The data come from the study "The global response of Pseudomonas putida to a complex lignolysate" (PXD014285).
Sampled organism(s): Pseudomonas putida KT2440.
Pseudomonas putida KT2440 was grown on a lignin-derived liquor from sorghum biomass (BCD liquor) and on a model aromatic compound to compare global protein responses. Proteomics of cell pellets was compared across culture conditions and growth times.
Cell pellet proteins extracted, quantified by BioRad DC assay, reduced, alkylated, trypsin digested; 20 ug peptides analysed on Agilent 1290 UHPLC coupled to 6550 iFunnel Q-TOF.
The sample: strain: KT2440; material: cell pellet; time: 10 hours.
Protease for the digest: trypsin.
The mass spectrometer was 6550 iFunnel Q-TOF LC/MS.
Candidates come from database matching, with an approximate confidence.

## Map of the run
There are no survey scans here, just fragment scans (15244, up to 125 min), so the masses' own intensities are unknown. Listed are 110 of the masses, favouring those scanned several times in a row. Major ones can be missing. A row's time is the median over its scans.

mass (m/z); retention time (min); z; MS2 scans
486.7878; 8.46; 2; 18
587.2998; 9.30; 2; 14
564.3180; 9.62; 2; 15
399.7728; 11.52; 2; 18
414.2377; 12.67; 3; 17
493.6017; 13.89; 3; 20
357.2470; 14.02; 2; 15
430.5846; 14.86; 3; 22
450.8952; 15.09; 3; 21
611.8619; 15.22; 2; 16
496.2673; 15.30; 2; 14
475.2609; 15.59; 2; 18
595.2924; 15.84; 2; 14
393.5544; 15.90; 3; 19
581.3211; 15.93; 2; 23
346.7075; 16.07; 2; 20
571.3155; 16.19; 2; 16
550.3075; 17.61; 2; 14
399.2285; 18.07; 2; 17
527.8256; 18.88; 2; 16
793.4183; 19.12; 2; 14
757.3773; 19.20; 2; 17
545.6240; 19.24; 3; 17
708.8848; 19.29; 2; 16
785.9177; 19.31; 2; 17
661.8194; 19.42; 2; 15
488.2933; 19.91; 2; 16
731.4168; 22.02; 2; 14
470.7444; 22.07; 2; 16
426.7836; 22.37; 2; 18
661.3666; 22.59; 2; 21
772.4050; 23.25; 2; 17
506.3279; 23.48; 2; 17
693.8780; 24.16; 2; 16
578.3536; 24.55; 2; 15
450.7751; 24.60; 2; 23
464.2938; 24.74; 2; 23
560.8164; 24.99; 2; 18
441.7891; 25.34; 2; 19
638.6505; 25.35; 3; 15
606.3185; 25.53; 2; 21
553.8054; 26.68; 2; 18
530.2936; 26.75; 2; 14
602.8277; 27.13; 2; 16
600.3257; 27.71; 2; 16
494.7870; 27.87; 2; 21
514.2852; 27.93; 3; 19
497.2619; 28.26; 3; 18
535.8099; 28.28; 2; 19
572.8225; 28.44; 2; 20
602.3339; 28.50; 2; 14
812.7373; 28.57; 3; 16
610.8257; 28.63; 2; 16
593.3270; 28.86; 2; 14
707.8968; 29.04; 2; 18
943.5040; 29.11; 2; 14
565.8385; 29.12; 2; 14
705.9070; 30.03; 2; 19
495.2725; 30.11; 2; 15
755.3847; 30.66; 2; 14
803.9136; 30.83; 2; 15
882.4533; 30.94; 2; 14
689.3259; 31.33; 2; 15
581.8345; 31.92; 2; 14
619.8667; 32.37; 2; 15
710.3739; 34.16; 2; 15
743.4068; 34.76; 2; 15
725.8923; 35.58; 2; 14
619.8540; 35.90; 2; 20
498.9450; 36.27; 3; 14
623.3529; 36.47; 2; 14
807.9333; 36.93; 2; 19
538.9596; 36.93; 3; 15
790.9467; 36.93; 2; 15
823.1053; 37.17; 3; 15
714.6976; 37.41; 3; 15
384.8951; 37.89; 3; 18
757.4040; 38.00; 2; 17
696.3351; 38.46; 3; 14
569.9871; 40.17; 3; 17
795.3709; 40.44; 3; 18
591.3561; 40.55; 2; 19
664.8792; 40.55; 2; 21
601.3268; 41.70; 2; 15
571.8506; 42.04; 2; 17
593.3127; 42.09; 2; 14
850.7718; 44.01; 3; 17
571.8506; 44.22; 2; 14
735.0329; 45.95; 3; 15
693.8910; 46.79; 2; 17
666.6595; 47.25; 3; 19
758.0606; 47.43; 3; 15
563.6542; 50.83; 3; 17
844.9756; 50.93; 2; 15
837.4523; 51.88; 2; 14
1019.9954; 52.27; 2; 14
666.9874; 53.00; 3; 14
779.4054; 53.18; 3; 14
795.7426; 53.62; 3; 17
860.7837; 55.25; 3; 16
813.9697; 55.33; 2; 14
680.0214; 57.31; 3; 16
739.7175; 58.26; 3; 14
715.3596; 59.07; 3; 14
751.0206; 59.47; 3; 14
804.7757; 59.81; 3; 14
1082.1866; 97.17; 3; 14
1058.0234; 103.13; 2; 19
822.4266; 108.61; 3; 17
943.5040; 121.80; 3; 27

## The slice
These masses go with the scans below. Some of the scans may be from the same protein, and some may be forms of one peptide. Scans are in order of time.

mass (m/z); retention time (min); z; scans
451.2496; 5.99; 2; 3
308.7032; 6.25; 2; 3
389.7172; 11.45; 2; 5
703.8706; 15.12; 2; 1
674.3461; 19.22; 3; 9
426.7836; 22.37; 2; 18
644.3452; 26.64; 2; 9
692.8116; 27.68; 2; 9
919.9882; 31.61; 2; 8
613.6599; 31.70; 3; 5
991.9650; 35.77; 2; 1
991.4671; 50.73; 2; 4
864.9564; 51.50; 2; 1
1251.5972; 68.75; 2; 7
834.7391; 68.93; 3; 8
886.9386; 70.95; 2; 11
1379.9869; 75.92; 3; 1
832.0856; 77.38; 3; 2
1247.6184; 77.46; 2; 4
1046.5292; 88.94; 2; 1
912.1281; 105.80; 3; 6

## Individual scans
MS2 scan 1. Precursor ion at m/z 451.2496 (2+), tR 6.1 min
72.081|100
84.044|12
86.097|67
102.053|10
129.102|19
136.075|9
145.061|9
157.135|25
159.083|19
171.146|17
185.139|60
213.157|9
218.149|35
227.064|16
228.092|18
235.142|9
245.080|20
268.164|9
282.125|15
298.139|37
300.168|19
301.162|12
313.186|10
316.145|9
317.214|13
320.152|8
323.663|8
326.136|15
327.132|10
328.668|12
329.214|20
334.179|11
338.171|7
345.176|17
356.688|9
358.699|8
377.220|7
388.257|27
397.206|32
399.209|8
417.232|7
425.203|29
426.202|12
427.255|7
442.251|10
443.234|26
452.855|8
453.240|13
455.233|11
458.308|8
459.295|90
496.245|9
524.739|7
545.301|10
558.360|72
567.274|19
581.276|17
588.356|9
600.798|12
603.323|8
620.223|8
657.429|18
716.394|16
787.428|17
Peptide: EDVVAAVAK [0.99]
Protein: Dihydrolipoyllysine-residue succinyltransferase component of 2-oxoglutarate dehydrogenase complex (sucB, Q88FB0)
Explained peaks: 218.149 y2, 317.214 y3, 388.257 y4, 459.295 y5, 558.360 y6, 657.429 y7, 329.214 y7++, 245.080 b2, 129.102 y1-H2O, 227.064 b2-H2O, 326.136 b3-H2O, 425.203 b4-H2O, 496.245 b5-H2O, 567.274 b6-H2O, 102.053 a1, 316.145 a3, 442.251 parent-H2O++, 313.186 AAVA internal, 72.081 V immonium, 84.044 E-H2O immonium

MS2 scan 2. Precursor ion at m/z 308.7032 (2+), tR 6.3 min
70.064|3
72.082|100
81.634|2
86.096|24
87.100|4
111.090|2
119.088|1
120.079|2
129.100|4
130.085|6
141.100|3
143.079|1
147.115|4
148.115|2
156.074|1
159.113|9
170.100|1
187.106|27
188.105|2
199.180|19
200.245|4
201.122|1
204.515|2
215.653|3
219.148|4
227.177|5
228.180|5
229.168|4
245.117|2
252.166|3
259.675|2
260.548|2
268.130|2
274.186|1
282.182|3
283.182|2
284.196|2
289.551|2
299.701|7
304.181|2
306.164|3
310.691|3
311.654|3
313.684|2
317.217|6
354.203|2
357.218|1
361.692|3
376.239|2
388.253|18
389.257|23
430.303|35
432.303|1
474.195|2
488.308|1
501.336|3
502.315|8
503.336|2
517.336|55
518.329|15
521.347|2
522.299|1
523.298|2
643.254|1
Peptide: no reliable match

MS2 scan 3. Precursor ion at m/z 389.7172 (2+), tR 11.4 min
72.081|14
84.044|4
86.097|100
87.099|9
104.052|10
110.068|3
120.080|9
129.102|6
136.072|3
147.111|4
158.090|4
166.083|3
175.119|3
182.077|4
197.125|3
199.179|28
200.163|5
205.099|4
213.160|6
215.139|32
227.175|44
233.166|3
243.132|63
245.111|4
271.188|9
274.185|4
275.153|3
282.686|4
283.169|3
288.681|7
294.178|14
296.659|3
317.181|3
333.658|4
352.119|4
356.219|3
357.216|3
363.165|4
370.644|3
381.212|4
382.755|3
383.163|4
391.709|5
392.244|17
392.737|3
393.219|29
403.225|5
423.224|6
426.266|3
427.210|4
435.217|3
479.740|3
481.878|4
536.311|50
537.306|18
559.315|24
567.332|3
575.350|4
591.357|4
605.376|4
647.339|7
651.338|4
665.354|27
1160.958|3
Peptide: unknown

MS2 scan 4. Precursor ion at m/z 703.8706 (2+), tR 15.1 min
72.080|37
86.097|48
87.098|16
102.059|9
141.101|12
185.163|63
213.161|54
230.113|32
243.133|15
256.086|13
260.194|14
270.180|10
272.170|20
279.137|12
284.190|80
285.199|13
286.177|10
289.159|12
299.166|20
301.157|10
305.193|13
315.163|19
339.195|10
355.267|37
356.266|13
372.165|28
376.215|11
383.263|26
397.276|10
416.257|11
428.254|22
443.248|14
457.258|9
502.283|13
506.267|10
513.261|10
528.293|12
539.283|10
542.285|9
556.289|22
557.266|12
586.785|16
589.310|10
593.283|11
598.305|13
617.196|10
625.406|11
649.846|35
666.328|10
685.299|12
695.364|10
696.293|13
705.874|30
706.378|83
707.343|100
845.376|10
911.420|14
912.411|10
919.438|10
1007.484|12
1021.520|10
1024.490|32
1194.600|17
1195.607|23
Peptide: LVAVLENEYTGAK [0.90]
Protein: Dimethylglycine dehydrogenase subunit (dgcA, Q88R24)
Explained peaks: 376.215 y4, 539.283 y5, 911.420 y8, 1024.490 y9, 1194.600 y11, 213.161 b2, 383.263 b4, 1007.484 y9-NH3, 185.163 a2, 355.267 a4, 695.364 parent-NH3++, 230.113 TGA internal, 270.180 VAV internal, 72.080 V immonium, 86.097 L/I immonium, 1195.607 y11 13C

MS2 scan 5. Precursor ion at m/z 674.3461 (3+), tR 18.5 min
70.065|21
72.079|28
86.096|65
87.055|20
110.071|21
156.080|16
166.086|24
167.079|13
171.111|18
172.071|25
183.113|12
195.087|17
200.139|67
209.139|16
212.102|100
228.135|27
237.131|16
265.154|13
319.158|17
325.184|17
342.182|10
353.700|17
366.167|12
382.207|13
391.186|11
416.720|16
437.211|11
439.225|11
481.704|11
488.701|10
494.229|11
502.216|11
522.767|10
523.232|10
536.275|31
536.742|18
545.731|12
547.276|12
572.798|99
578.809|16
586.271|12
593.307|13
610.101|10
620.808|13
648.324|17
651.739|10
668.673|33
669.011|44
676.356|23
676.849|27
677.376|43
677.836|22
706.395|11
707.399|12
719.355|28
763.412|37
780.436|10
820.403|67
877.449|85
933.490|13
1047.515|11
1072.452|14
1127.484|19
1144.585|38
Peptide: HVEAVGLGNPNITATVEGDK [0.99]
Protein: Potassium binding protein Kbp (ygaU, Q88R76)
Explained peaks: 319.158 y3, 547.276 y5, 648.324 y6, 719.355 y7, 820.403 y8, 933.490 y9, 1047.515 y10, 1144.585 y11, 572.798 y11++, 237.131 b2, 437.211 b4, 536.275 b5, 593.307 b6, 706.395 b7, 353.700 b7++, 763.412 b8, 382.207 b8++, 877.449 b9, 439.225 b9++, 620.808 y12-H2O++, 209.139 a2, 668.673 parent-NH3+++, 171.111 AV internal, 172.071 GN internal, 200.139 NI-CO internal, 212.102 NP internal, 228.135 NI internal, 325.184 PNI internal, 70.065 P immonium, 72.079 V immonium, 86.096 L/I immonium, 87.055 N immonium, 110.071 H immonium, 669.011 parent-NH3+++ 13C

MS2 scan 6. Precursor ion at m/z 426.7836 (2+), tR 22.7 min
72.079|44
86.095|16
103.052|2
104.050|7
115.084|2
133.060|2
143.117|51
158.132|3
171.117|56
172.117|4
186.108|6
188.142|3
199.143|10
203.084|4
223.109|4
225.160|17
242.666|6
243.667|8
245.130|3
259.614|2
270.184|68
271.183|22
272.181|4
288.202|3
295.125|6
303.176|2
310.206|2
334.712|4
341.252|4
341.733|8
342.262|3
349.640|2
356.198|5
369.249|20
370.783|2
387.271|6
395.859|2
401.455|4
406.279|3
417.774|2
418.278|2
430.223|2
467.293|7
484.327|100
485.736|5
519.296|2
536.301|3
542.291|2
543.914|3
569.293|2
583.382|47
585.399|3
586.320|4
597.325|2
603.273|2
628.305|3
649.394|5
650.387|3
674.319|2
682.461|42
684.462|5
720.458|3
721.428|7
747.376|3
Peptide: GLVVPVLR [0.98]
Protein: Dihydrolipoyllysine-residue succinyltransferase component of 2-oxoglutarate dehydrogenase complex (sucB, Q88FB0)
Explained peaks: 288.202 y2, 387.271 y3, 484.327 y4, 242.666 y4++, 682.461 y6, 341.733 y6++, 270.184 b3, 369.249 b4, 467.293 y4-NH3, 143.117 a2, 341.252 a4, 418.278 parent-NH3++, 199.143 VV internal, 72.079 V immonium, 86.095 L/I immonium

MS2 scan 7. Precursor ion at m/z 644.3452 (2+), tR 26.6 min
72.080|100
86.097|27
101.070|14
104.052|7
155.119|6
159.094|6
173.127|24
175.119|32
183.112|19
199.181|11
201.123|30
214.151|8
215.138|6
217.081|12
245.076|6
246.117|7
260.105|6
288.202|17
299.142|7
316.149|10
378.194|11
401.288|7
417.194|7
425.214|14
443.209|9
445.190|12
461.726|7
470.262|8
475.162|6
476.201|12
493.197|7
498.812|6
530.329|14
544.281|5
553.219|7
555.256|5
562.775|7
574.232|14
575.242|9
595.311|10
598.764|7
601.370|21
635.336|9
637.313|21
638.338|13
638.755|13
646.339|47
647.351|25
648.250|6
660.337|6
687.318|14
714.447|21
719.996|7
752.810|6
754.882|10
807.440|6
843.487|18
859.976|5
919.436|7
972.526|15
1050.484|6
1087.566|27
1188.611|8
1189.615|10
Peptide: VTDEELAELIR [0.90]
Protein: Pterin-4-alpha-carbinolamine dehydratase (phhB, Q88EH2)
Explained peaks: 175.119 y1, 288.202 y2, 401.288 y3, 530.329 y4, 601.370 y5, 714.447 y6, 843.487 y7, 972.526 y8, 1087.566 y9, 544.281 y9++, 1188.611 y10, 201.123 b2, 316.149 b3, 445.190 b4, 574.232 b5, 687.318 b6, 183.112 b2-H2O, 173.127 a2, 417.194 a4, 635.336 parent-H2O++, 217.081 TD internal, 245.076 DE internal, 443.209 EELA internal, 475.162 TDEE internal, 72.080 V immonium, 86.097 L/I immonium, 1189.615 y10 13C

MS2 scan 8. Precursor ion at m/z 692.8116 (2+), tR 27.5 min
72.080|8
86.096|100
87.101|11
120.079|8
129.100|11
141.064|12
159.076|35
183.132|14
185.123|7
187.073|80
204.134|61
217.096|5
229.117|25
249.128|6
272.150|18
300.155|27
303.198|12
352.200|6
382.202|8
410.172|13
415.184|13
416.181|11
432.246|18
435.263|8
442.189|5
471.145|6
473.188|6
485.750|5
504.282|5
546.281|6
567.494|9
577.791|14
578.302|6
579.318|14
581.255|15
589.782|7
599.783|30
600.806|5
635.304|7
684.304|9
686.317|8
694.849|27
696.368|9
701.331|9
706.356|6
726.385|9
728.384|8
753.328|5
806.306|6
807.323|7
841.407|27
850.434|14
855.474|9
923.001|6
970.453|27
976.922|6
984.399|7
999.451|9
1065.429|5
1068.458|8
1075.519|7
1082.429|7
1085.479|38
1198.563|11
Peptide: DALDEDFFEVGK [0.99]
Protein: Glutamine synthetase (glnA, Q88CY3)
Explained peaks: 204.134 y2, 303.198 y3, 432.246 y4, 579.318 y5, 726.385 y6, 841.407 y7, 970.453 y8, 1085.479 y9, 1198.563 y10, 599.783 y10++, 635.304 y11++, 187.073 b2, 300.155 b3, 415.184 b4, 806.306 b7, 1082.429 b9, 1068.458 y9-NH3, 159.076 a2, 684.304 parent-NH3++, 229.117 LD internal, 410.172 DFF internal, 473.188 LDED internal, 72.080 V immonium, 86.096 L/I immonium, 120.079 F immonium, 87.101 L/I immonium 13C

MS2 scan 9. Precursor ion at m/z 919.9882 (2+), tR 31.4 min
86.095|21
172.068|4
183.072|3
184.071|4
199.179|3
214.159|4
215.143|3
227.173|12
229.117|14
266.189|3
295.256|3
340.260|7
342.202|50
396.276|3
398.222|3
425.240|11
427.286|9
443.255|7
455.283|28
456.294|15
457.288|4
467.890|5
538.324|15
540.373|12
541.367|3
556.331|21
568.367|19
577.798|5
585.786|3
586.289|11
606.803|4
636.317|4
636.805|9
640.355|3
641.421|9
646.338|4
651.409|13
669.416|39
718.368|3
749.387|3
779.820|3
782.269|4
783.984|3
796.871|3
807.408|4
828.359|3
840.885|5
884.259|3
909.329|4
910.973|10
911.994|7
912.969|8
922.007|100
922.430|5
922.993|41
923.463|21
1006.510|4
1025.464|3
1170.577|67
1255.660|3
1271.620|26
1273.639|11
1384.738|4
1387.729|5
Peptide: LIDLLTPGNANAEEQLK [0.90]
Protein: Potassium binding protein Kbp (ygaU, Q88R76)
Explained peaks: 646.338 y5, 1170.577 y11, 585.786 y11++, 1271.620 y12, 636.317 y12++, 749.387 y14++, 227.173 b2, 342.202 b3, 455.283 b4, 568.367 b5, 669.416 b6, 651.409 b6-H2O, 199.179 a2, 540.373 a5, 641.421 a6, 86.095 L/I immonium

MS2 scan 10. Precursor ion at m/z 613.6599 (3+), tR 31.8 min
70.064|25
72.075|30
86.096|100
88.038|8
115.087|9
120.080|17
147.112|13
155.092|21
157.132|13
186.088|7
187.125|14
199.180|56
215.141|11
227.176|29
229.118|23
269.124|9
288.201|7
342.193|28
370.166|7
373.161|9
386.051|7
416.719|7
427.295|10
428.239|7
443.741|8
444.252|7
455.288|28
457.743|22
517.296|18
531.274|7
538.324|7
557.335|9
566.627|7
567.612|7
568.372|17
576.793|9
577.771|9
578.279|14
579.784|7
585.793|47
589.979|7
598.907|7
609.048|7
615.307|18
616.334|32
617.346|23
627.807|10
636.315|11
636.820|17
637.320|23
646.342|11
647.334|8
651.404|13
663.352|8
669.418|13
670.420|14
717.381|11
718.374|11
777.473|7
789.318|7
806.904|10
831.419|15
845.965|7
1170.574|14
The same neutral mass as scan 9, in a different charge state and at about the same time. Recurring here: scan 9's b2, b4, b5, b6, y5, y11, y11++ and y12++.
Peptide: LIDLLTPGNANAEEQLK [0.99]
Protein: Potassium binding protein Kbp (ygaU, Q88R76)
Explained peaks: 147.112 y1, 517.296 y4, 646.342 y5, 717.381 y6, 831.419 y7, 1170.574 y11, 585.793 y11++, 636.315 y12++, 806.904 y15++, 227.176 b2, 455.288 b4, 568.372 b5, 669.418 b6, 576.793 y11-H2O++, 627.807 y12-NH3++, 651.404 b6-H2O, 199.180 a2, 427.295 a4, 186.088 NA internal, 215.141 LT internal, 229.118 ID internal, 269.124 PGN internal, 70.064 P immonium, 86.096 L/I immonium, 88.038 D immonium, 636.820 y12++ 13C, 637.320 y12++ 13C2

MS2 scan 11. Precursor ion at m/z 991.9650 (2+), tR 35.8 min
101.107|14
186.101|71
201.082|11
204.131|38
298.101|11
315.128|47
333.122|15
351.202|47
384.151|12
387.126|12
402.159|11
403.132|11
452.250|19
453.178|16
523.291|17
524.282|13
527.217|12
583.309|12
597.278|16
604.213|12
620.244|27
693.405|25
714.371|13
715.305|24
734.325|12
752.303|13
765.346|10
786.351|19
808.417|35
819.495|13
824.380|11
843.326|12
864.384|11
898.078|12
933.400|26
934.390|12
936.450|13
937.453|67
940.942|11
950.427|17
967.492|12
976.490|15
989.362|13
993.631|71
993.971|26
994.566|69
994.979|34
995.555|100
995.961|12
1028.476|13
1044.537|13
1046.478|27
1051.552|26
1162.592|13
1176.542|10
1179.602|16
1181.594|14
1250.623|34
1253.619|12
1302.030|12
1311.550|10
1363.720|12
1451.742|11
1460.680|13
Peptide: NAESMSLAEIEN(+0.98)GIATFGK [0.98]
Protein: Dihydrolipoyllysine-residue succinyltransferase component of 2-oxoglutarate dehydrogenase complex (sucB, Q88FB0)
Explained peaks: 204.131 y2, 351.202 y3, 452.250 y4, 523.291 y5, 693.405 y7, 808.417 y8, 937.453 y9, 1179.602 y11, 1250.623 y12, 1363.720 y13, 315.128 b3, 402.159 b4, 620.244 b6, 933.400 b9, 1046.478 b10, 1460.680 b14, 298.101 b3-NH3, 384.151 b4-H2O, 715.305 b7-H2O, 786.351 b8-H2O, 1028.476 b10-H2O, 101.107 K immonium

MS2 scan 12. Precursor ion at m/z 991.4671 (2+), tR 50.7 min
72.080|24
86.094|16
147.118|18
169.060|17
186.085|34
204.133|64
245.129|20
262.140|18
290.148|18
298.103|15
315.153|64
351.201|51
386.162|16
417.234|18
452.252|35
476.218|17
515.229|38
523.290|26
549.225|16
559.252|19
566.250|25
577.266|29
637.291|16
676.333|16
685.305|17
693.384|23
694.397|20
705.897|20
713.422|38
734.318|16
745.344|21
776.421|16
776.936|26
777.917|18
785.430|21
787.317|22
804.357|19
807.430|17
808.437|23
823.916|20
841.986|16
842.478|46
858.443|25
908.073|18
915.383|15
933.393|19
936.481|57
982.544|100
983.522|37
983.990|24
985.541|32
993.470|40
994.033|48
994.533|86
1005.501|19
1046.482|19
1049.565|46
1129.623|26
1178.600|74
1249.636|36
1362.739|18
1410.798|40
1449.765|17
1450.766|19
Relative to scan 11, the neutral mass is about 1.00 Da lighter. The peaks in common include that scan's b9, b10, y2, y3, y4 and y5. Moved by the same mass: that scan's y8 to 807.430, y11 to 1178.600, y12 to 1249.636, y13 to 1362.739.
Peptide: NAESMSLAEIENGIATFGK [0.99]
Protein: Dihydrolipoyllysine-residue succinyltransferase component of 2-oxoglutarate dehydrogenase complex (sucB, Q88FB0)
Explained peaks: 204.133 y2, 351.201 y3, 452.252 y4, 523.290 y5, 693.384 y7, 807.430 y8, 936.481 y9, 1049.565 y10, 1178.600 y11, 1249.636 y12, 1362.739 y13, 1449.765 y14, 186.085 b2, 804.357 b8, 933.393 b9, 1046.482 b10, 169.060 b2-NH3, 298.103 b3-NH3, 787.317 b8-NH3, 915.383 b9-H2O, 86.094 L/I immonium, 1450.766 y14 13C

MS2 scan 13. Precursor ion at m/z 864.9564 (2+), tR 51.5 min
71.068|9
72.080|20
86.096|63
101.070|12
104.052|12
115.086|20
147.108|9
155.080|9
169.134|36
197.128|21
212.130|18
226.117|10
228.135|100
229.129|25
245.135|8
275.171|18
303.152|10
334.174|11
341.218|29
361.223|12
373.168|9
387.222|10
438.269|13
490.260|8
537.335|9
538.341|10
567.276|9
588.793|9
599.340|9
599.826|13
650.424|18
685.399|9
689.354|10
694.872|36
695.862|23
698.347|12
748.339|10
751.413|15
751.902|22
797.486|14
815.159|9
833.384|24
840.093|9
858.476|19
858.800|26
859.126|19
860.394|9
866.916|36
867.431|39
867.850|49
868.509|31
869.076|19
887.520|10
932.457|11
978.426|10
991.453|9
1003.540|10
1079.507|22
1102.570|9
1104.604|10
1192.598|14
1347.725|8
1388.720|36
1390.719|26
Peptide: LNIPVIFVSGGPMEAGK [0.90]
Protein: Dihydroxy-acid dehydratase (ilvD, Q88CQ2)
Explained peaks: 275.171 y3, 833.384 y9, 932.457 y10, 1079.507 y11, 1192.598 y12, 1388.720 y14, 694.872 y14++, 751.413 y15++, 228.135 b2, 341.218 b3, 438.269 b4, 537.335 b5, 650.424 b6, 797.486 b7, 334.174 FVS internal, 72.080 V immonium, 86.096 L/I immonium, 104.052 M immonium

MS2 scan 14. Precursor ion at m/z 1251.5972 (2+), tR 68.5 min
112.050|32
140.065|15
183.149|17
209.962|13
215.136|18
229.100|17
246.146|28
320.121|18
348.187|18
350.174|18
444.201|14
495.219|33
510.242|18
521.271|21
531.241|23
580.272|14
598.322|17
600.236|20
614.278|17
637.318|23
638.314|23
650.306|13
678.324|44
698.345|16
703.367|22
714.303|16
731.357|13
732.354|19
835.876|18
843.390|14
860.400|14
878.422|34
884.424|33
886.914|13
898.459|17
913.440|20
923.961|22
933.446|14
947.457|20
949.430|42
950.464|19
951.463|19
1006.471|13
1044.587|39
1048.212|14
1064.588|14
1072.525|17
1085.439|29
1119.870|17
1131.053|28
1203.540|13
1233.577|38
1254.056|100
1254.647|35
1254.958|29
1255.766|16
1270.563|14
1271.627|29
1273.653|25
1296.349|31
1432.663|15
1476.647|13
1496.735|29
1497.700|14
Peptide: STGIGDTVFAGPEPEFFIFDEVK [0.45]; else STGLGDTVFAGPEPEFFIFDEVK [0.45]
I/L variants: identical fragment masses.
Protein: Glutamine synthetase (glnA, Q88CY3)
Explained peaks (best match): 637.318 y5, 1496.735 y12, 1072.525 y19++, 531.241 b6, 731.357 b8, 878.422 b9, 1006.471 b11, 614.278 b7-H2O, 860.400 b9-H2O, 703.367 a8

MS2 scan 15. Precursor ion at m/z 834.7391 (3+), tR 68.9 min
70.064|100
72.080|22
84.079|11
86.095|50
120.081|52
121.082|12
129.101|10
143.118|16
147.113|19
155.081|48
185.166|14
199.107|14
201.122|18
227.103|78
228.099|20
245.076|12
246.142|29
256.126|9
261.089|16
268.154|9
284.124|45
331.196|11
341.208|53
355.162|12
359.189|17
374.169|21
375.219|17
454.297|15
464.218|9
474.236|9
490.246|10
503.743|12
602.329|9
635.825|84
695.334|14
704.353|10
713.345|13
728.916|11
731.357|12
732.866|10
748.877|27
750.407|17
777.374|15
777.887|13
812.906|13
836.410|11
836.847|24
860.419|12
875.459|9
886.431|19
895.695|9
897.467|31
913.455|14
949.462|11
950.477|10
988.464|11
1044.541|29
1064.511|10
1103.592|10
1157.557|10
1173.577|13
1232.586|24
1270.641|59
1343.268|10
Peptide: STGIGDTVFAGPEPEFFIFDEVK [0.50]; else STGLGDTVFAGPEPEFFIFDEVK [0.50]
I/L variants: identical fragment masses.
Protein: Glutamine synthetase (glnA, Q88CY3)
Explained peaks (best match): 147.113 y1, 375.219 y3, 490.246 y4, 750.407 y6, 897.467 y7, 1044.541 y8, 1173.577 y9, 1270.641 y10, 635.825 y10++, 748.877 y12++, 777.374 y13++, 812.906 y14++, 886.431 y15++, 1157.557 y21++, 359.189 b4, 731.357 b8, 949.462 b10, 1232.586 b13, 129.101 y1-H2O, 228.099 b3-H2O, 713.345 b8-H2O, 860.419 b9-H2O, 988.464 b11-H2O, 331.196 a4, 155.081 GP internal, 199.107 PE-CO internal, 201.122 TV internal, 227.103 PE internal, 245.076 DE internal, 284.124 GPE internal, 355.162 AGPE internal, 374.169 PEF internal, 70.064 P immonium, 72.080 V immonium, 84.079 K-NH3 immonium, 86.095 L/I immonium, 120.081 F immonium, 121.082 F immonium 13C

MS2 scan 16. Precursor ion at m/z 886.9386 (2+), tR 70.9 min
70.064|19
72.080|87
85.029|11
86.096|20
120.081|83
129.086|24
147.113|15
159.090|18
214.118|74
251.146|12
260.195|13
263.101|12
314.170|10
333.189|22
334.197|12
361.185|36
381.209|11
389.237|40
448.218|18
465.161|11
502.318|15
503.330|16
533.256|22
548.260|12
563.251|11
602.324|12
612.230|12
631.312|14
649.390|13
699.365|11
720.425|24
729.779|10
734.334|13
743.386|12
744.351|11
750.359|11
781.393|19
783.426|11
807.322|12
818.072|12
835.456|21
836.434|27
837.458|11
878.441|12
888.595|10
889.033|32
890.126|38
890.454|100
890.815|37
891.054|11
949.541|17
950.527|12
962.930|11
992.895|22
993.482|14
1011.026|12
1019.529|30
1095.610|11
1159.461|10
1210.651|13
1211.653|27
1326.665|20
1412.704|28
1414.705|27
Peptide: GGVFSDDFIDAFIELK [0.99]
Protein: Glutamine synthetase (glnA, Q88CY3)
Explained peaks: 147.113 y1, 260.195 y2, 389.237 y3, 502.318 y4, 649.390 y5, 720.425 y6, 835.456 y7, 1095.610 y9, 1210.651 y10, 1412.704 y12, 214.118 b3, 361.185 b4, 448.218 b5, 563.251 b6, 807.322 b8-H2O, 333.189 a4, 878.441 parent-NH3++, 465.161 FSDD internal, 72.080 V immonium, 86.096 L/I immonium, 120.081 F immonium

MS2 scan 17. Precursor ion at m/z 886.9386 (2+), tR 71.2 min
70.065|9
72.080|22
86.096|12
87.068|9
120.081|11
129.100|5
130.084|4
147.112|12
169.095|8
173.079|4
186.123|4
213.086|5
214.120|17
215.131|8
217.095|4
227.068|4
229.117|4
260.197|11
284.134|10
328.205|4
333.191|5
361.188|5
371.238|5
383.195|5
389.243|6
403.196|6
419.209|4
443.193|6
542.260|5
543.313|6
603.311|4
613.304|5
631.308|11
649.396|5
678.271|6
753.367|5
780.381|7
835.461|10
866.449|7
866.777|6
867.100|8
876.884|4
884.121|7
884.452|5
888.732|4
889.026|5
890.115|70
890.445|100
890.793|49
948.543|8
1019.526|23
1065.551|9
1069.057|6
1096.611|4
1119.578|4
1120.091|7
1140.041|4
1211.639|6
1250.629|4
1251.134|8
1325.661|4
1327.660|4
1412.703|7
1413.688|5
The same precursor as scan 16 and at about the same time. The peaks in common include scan 16's b3, b4, y1, y2, y3, y5, y7 and y12.
Peptide: GGVFSDDFIDAFIELK [0.99]
Protein: Glutamine synthetase (glnA, Q88CY3)
Explained peaks: 147.112 y1, 260.197 y2, 389.243 y3, 649.396 y5, 835.461 y7, 948.543 y8, 1325.661 y11, 1412.703 y12, 780.381 y13++, 214.120 b3, 361.188 b4, 678.271 b7, 130.084 y1-NH3, 186.123 a3, 333.191 a4, 72.080 V immonium, 86.096 L/I immonium, 120.081 F immonium

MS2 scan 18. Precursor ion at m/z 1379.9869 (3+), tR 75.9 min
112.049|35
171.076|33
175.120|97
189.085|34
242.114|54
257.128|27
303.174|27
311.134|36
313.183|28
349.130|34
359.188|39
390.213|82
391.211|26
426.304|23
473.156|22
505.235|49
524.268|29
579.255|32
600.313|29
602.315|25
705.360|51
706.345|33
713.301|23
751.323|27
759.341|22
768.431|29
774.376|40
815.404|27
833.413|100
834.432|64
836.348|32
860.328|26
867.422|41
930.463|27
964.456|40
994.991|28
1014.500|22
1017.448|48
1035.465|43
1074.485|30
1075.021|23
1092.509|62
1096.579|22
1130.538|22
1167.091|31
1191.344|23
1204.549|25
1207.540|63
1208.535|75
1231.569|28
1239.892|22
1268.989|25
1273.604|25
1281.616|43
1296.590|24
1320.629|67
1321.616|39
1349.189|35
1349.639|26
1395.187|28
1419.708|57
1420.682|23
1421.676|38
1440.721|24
Peptide: no peptide assigned
Several fragments fit a peptide of similar m/z: TSAVEMESTVSNLNITDAQSAQQAIQVLDGAMQSLDSQR, 3+, precursor 1379.65. Ions: 175.120 y1, 505.235 y4, 833.413 y7, 964.456 y8, 1035.465 b10, 1092.509 y10, 1207.540 y11, 1320.629 y12

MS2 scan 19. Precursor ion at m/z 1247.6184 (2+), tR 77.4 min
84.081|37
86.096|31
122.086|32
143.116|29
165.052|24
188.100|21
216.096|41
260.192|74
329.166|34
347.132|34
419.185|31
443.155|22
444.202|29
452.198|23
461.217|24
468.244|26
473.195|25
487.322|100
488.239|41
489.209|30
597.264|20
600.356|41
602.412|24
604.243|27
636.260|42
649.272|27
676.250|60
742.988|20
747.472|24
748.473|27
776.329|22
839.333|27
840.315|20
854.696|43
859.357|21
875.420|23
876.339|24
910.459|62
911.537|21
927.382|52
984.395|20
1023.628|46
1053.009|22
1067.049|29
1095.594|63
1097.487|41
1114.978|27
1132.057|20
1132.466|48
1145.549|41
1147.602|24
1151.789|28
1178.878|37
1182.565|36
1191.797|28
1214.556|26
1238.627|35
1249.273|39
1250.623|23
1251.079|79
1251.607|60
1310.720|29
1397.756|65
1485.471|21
Peptide: NTFSGEGYAGLSDTALYFIGGIIK [0.90]
Protein: Glutamine synthetase (glnA, Q88CY3)
Explained peaks: 260.192 y2, 487.322 y5, 747.472 y7, 1023.628 y9, 1310.720 y12, 1397.756 y13, 216.096 b2, 636.260 b6, 927.382 b9, 984.395 b10, 1097.487 b11, 489.209 b5-H2O, 676.250 b7-NH3, 839.333 b8-NH3, 188.100 a2, 1238.627 parent-H2O++, 84.081 K-NH3 immonium, 86.096 L/I immonium

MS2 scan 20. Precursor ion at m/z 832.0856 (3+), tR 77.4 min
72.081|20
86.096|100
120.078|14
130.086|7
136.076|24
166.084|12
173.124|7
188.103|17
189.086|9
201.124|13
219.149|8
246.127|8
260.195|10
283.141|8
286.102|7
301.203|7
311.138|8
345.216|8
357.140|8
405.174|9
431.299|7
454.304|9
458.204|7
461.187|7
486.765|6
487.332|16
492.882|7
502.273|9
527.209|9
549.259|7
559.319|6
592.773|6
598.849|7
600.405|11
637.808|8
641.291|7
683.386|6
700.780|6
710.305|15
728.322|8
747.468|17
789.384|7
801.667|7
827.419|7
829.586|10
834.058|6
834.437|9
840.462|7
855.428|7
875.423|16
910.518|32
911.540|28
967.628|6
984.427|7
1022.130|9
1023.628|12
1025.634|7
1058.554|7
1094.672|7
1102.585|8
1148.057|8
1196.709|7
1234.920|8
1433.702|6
Same neutral mass as scan 19, at another charge and at about the same time. The peaks in common include scan 19's y2, y5, y7 and y9.
Peptide: NTFSGEGYAGLSDTALYFIGGIIK [0.90]
Protein: Glutamine synthetase (glnA, Q88CY3)
Explained peaks: 260.195 y2, 487.332 y5, 600.405 y6, 747.468 y7, 1023.628 y9, 1094.672 y10, 130.086 y1-NH3, 188.103 a2, 86.096 L/I immonium, 120.078 F immonium, 136.076 Y immonium

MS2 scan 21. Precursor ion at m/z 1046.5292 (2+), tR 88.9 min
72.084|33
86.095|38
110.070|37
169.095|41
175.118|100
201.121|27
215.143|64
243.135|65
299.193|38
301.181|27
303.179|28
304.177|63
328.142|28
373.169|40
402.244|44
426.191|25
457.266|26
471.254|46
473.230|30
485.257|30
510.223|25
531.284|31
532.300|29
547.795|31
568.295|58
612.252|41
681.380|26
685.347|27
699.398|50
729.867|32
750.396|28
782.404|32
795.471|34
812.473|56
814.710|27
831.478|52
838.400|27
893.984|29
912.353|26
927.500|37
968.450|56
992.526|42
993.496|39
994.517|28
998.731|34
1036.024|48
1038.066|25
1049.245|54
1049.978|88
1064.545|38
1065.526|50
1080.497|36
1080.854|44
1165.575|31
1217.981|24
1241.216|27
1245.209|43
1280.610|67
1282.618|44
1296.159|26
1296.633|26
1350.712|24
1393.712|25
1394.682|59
Peptide: ELLTEILDTADSFLEVGAR [0.90]
Protein: Aspartate carbamoyltransferase catalytic subunit (pyrB, Q88D30)
Explained peaks: 175.118 y1, 303.179 y3, 402.244 y4, 531.284 y5, 993.496 y9, 1064.545 y10, 1165.575 y11, 1280.610 y12, 1393.712 y13, 243.135 b2, 457.266 b4, 699.398 b6, 812.473 b7, 927.500 b8, 568.295 b5-H2O, 681.380 b6-H2O, 215.143 a2, 72.084 V immonium, 86.095 L/I immonium

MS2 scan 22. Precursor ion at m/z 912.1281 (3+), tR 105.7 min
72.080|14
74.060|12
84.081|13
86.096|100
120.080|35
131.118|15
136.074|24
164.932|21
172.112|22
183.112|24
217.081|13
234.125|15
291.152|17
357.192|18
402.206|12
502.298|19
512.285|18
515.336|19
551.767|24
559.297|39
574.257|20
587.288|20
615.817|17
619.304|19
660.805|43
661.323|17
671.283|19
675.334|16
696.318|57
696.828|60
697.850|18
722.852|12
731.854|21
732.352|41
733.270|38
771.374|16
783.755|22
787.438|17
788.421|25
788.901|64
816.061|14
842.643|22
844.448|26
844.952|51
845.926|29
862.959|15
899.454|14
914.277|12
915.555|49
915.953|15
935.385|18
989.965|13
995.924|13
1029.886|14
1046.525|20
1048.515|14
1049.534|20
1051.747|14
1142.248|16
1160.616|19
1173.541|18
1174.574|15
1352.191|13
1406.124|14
Peptide: FPDPSANPYLAFAALLMAGLDGIQNK [0.60]; else something unlisted [0.40]
Protein: Glutamine synthetase (glnA, Q88CY3), if the peptide is right
Explained peaks: 74.060 y1++, 502.298 y4, 787.438 y7, 844.448 y8, 1046.525 y10, 1173.541 b11, 84.081 K-NH3 immonium, 86.096 L/I immonium, 120.080 F immonium, 136.074 Y immonium

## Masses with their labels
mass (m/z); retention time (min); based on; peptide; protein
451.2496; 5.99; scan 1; EDVVAAVAK; sucB
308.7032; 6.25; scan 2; unassigned; -
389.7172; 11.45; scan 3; unassigned; -
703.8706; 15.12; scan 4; LVAVLENEYTGAK; dgcA
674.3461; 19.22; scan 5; HVEAVGLGNPNITATVEGDK; ygaU
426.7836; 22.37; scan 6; GLVVPVLR; sucB
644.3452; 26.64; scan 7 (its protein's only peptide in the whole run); VTDEELAELIR; phhB (rests on one peptide)
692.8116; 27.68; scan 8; DALDEDFFEVGK; glnA
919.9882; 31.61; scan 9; LIDLLTPGNANAEEQLK; ygaU
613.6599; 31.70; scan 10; LIDLLTPGNANAEEQLK; ygaU
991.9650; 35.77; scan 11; NAESMSLAEIEN(+0.98)GIATFGK; sucB
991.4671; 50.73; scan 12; NAESMSLAEIENGIATFGK; sucB
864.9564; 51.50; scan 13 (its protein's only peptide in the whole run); LNIPVIFVSGGPMEAGK; ilvD (rests on one peptide)
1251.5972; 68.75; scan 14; STGIGDTVFAGPEPEFFIFDEVK (I or L uncertain); glnA
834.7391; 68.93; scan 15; STGIGDTVFAGPEPEFFIFDEVK (I or L uncertain); glnA
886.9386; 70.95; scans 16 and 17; GGVFSDDFIDAFIELK; glnA
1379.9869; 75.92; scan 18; unassigned; -
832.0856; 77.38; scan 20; NTFSGEGYAGLSDTALYFIGGIIK; glnA
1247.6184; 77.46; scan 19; NTFSGEGYAGLSDTALYFIGGIIK; glnA
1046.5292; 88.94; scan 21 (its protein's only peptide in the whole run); ELLTEILDTADSFLEVGAR; pyrB (rests on one peptide)
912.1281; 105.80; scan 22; FPDPSANPYLAFAALLMAGLDGIQNK (uncertain); glnA, if the peptide is right

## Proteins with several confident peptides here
- Scans 1, 6, 11 and 12: 3 peptides of Dihydrolipoyllysine-residue succinyltransferase component of 2-oxoglutarate dehydrogenase complex (sucB, Q88FB0). These scans cover residues 139-147 and 280-306 of its 407 residues.
- Scans 5, 9 and 10: 2 peptides of Potassium binding protein Kbp (ygaU, Q88R76). These scans cover residues 14-30 and 32-51 of its 146 residues.
- Scans 8, 14, 15, 16, 17, 19 and 20: 4 peptides of Glutamine synthetase (glnA, Q88CY3). These scans cover residues 36-47, 117-139, 280-303 and 431-446 of its 468 residues. Scan 22 may belong here too.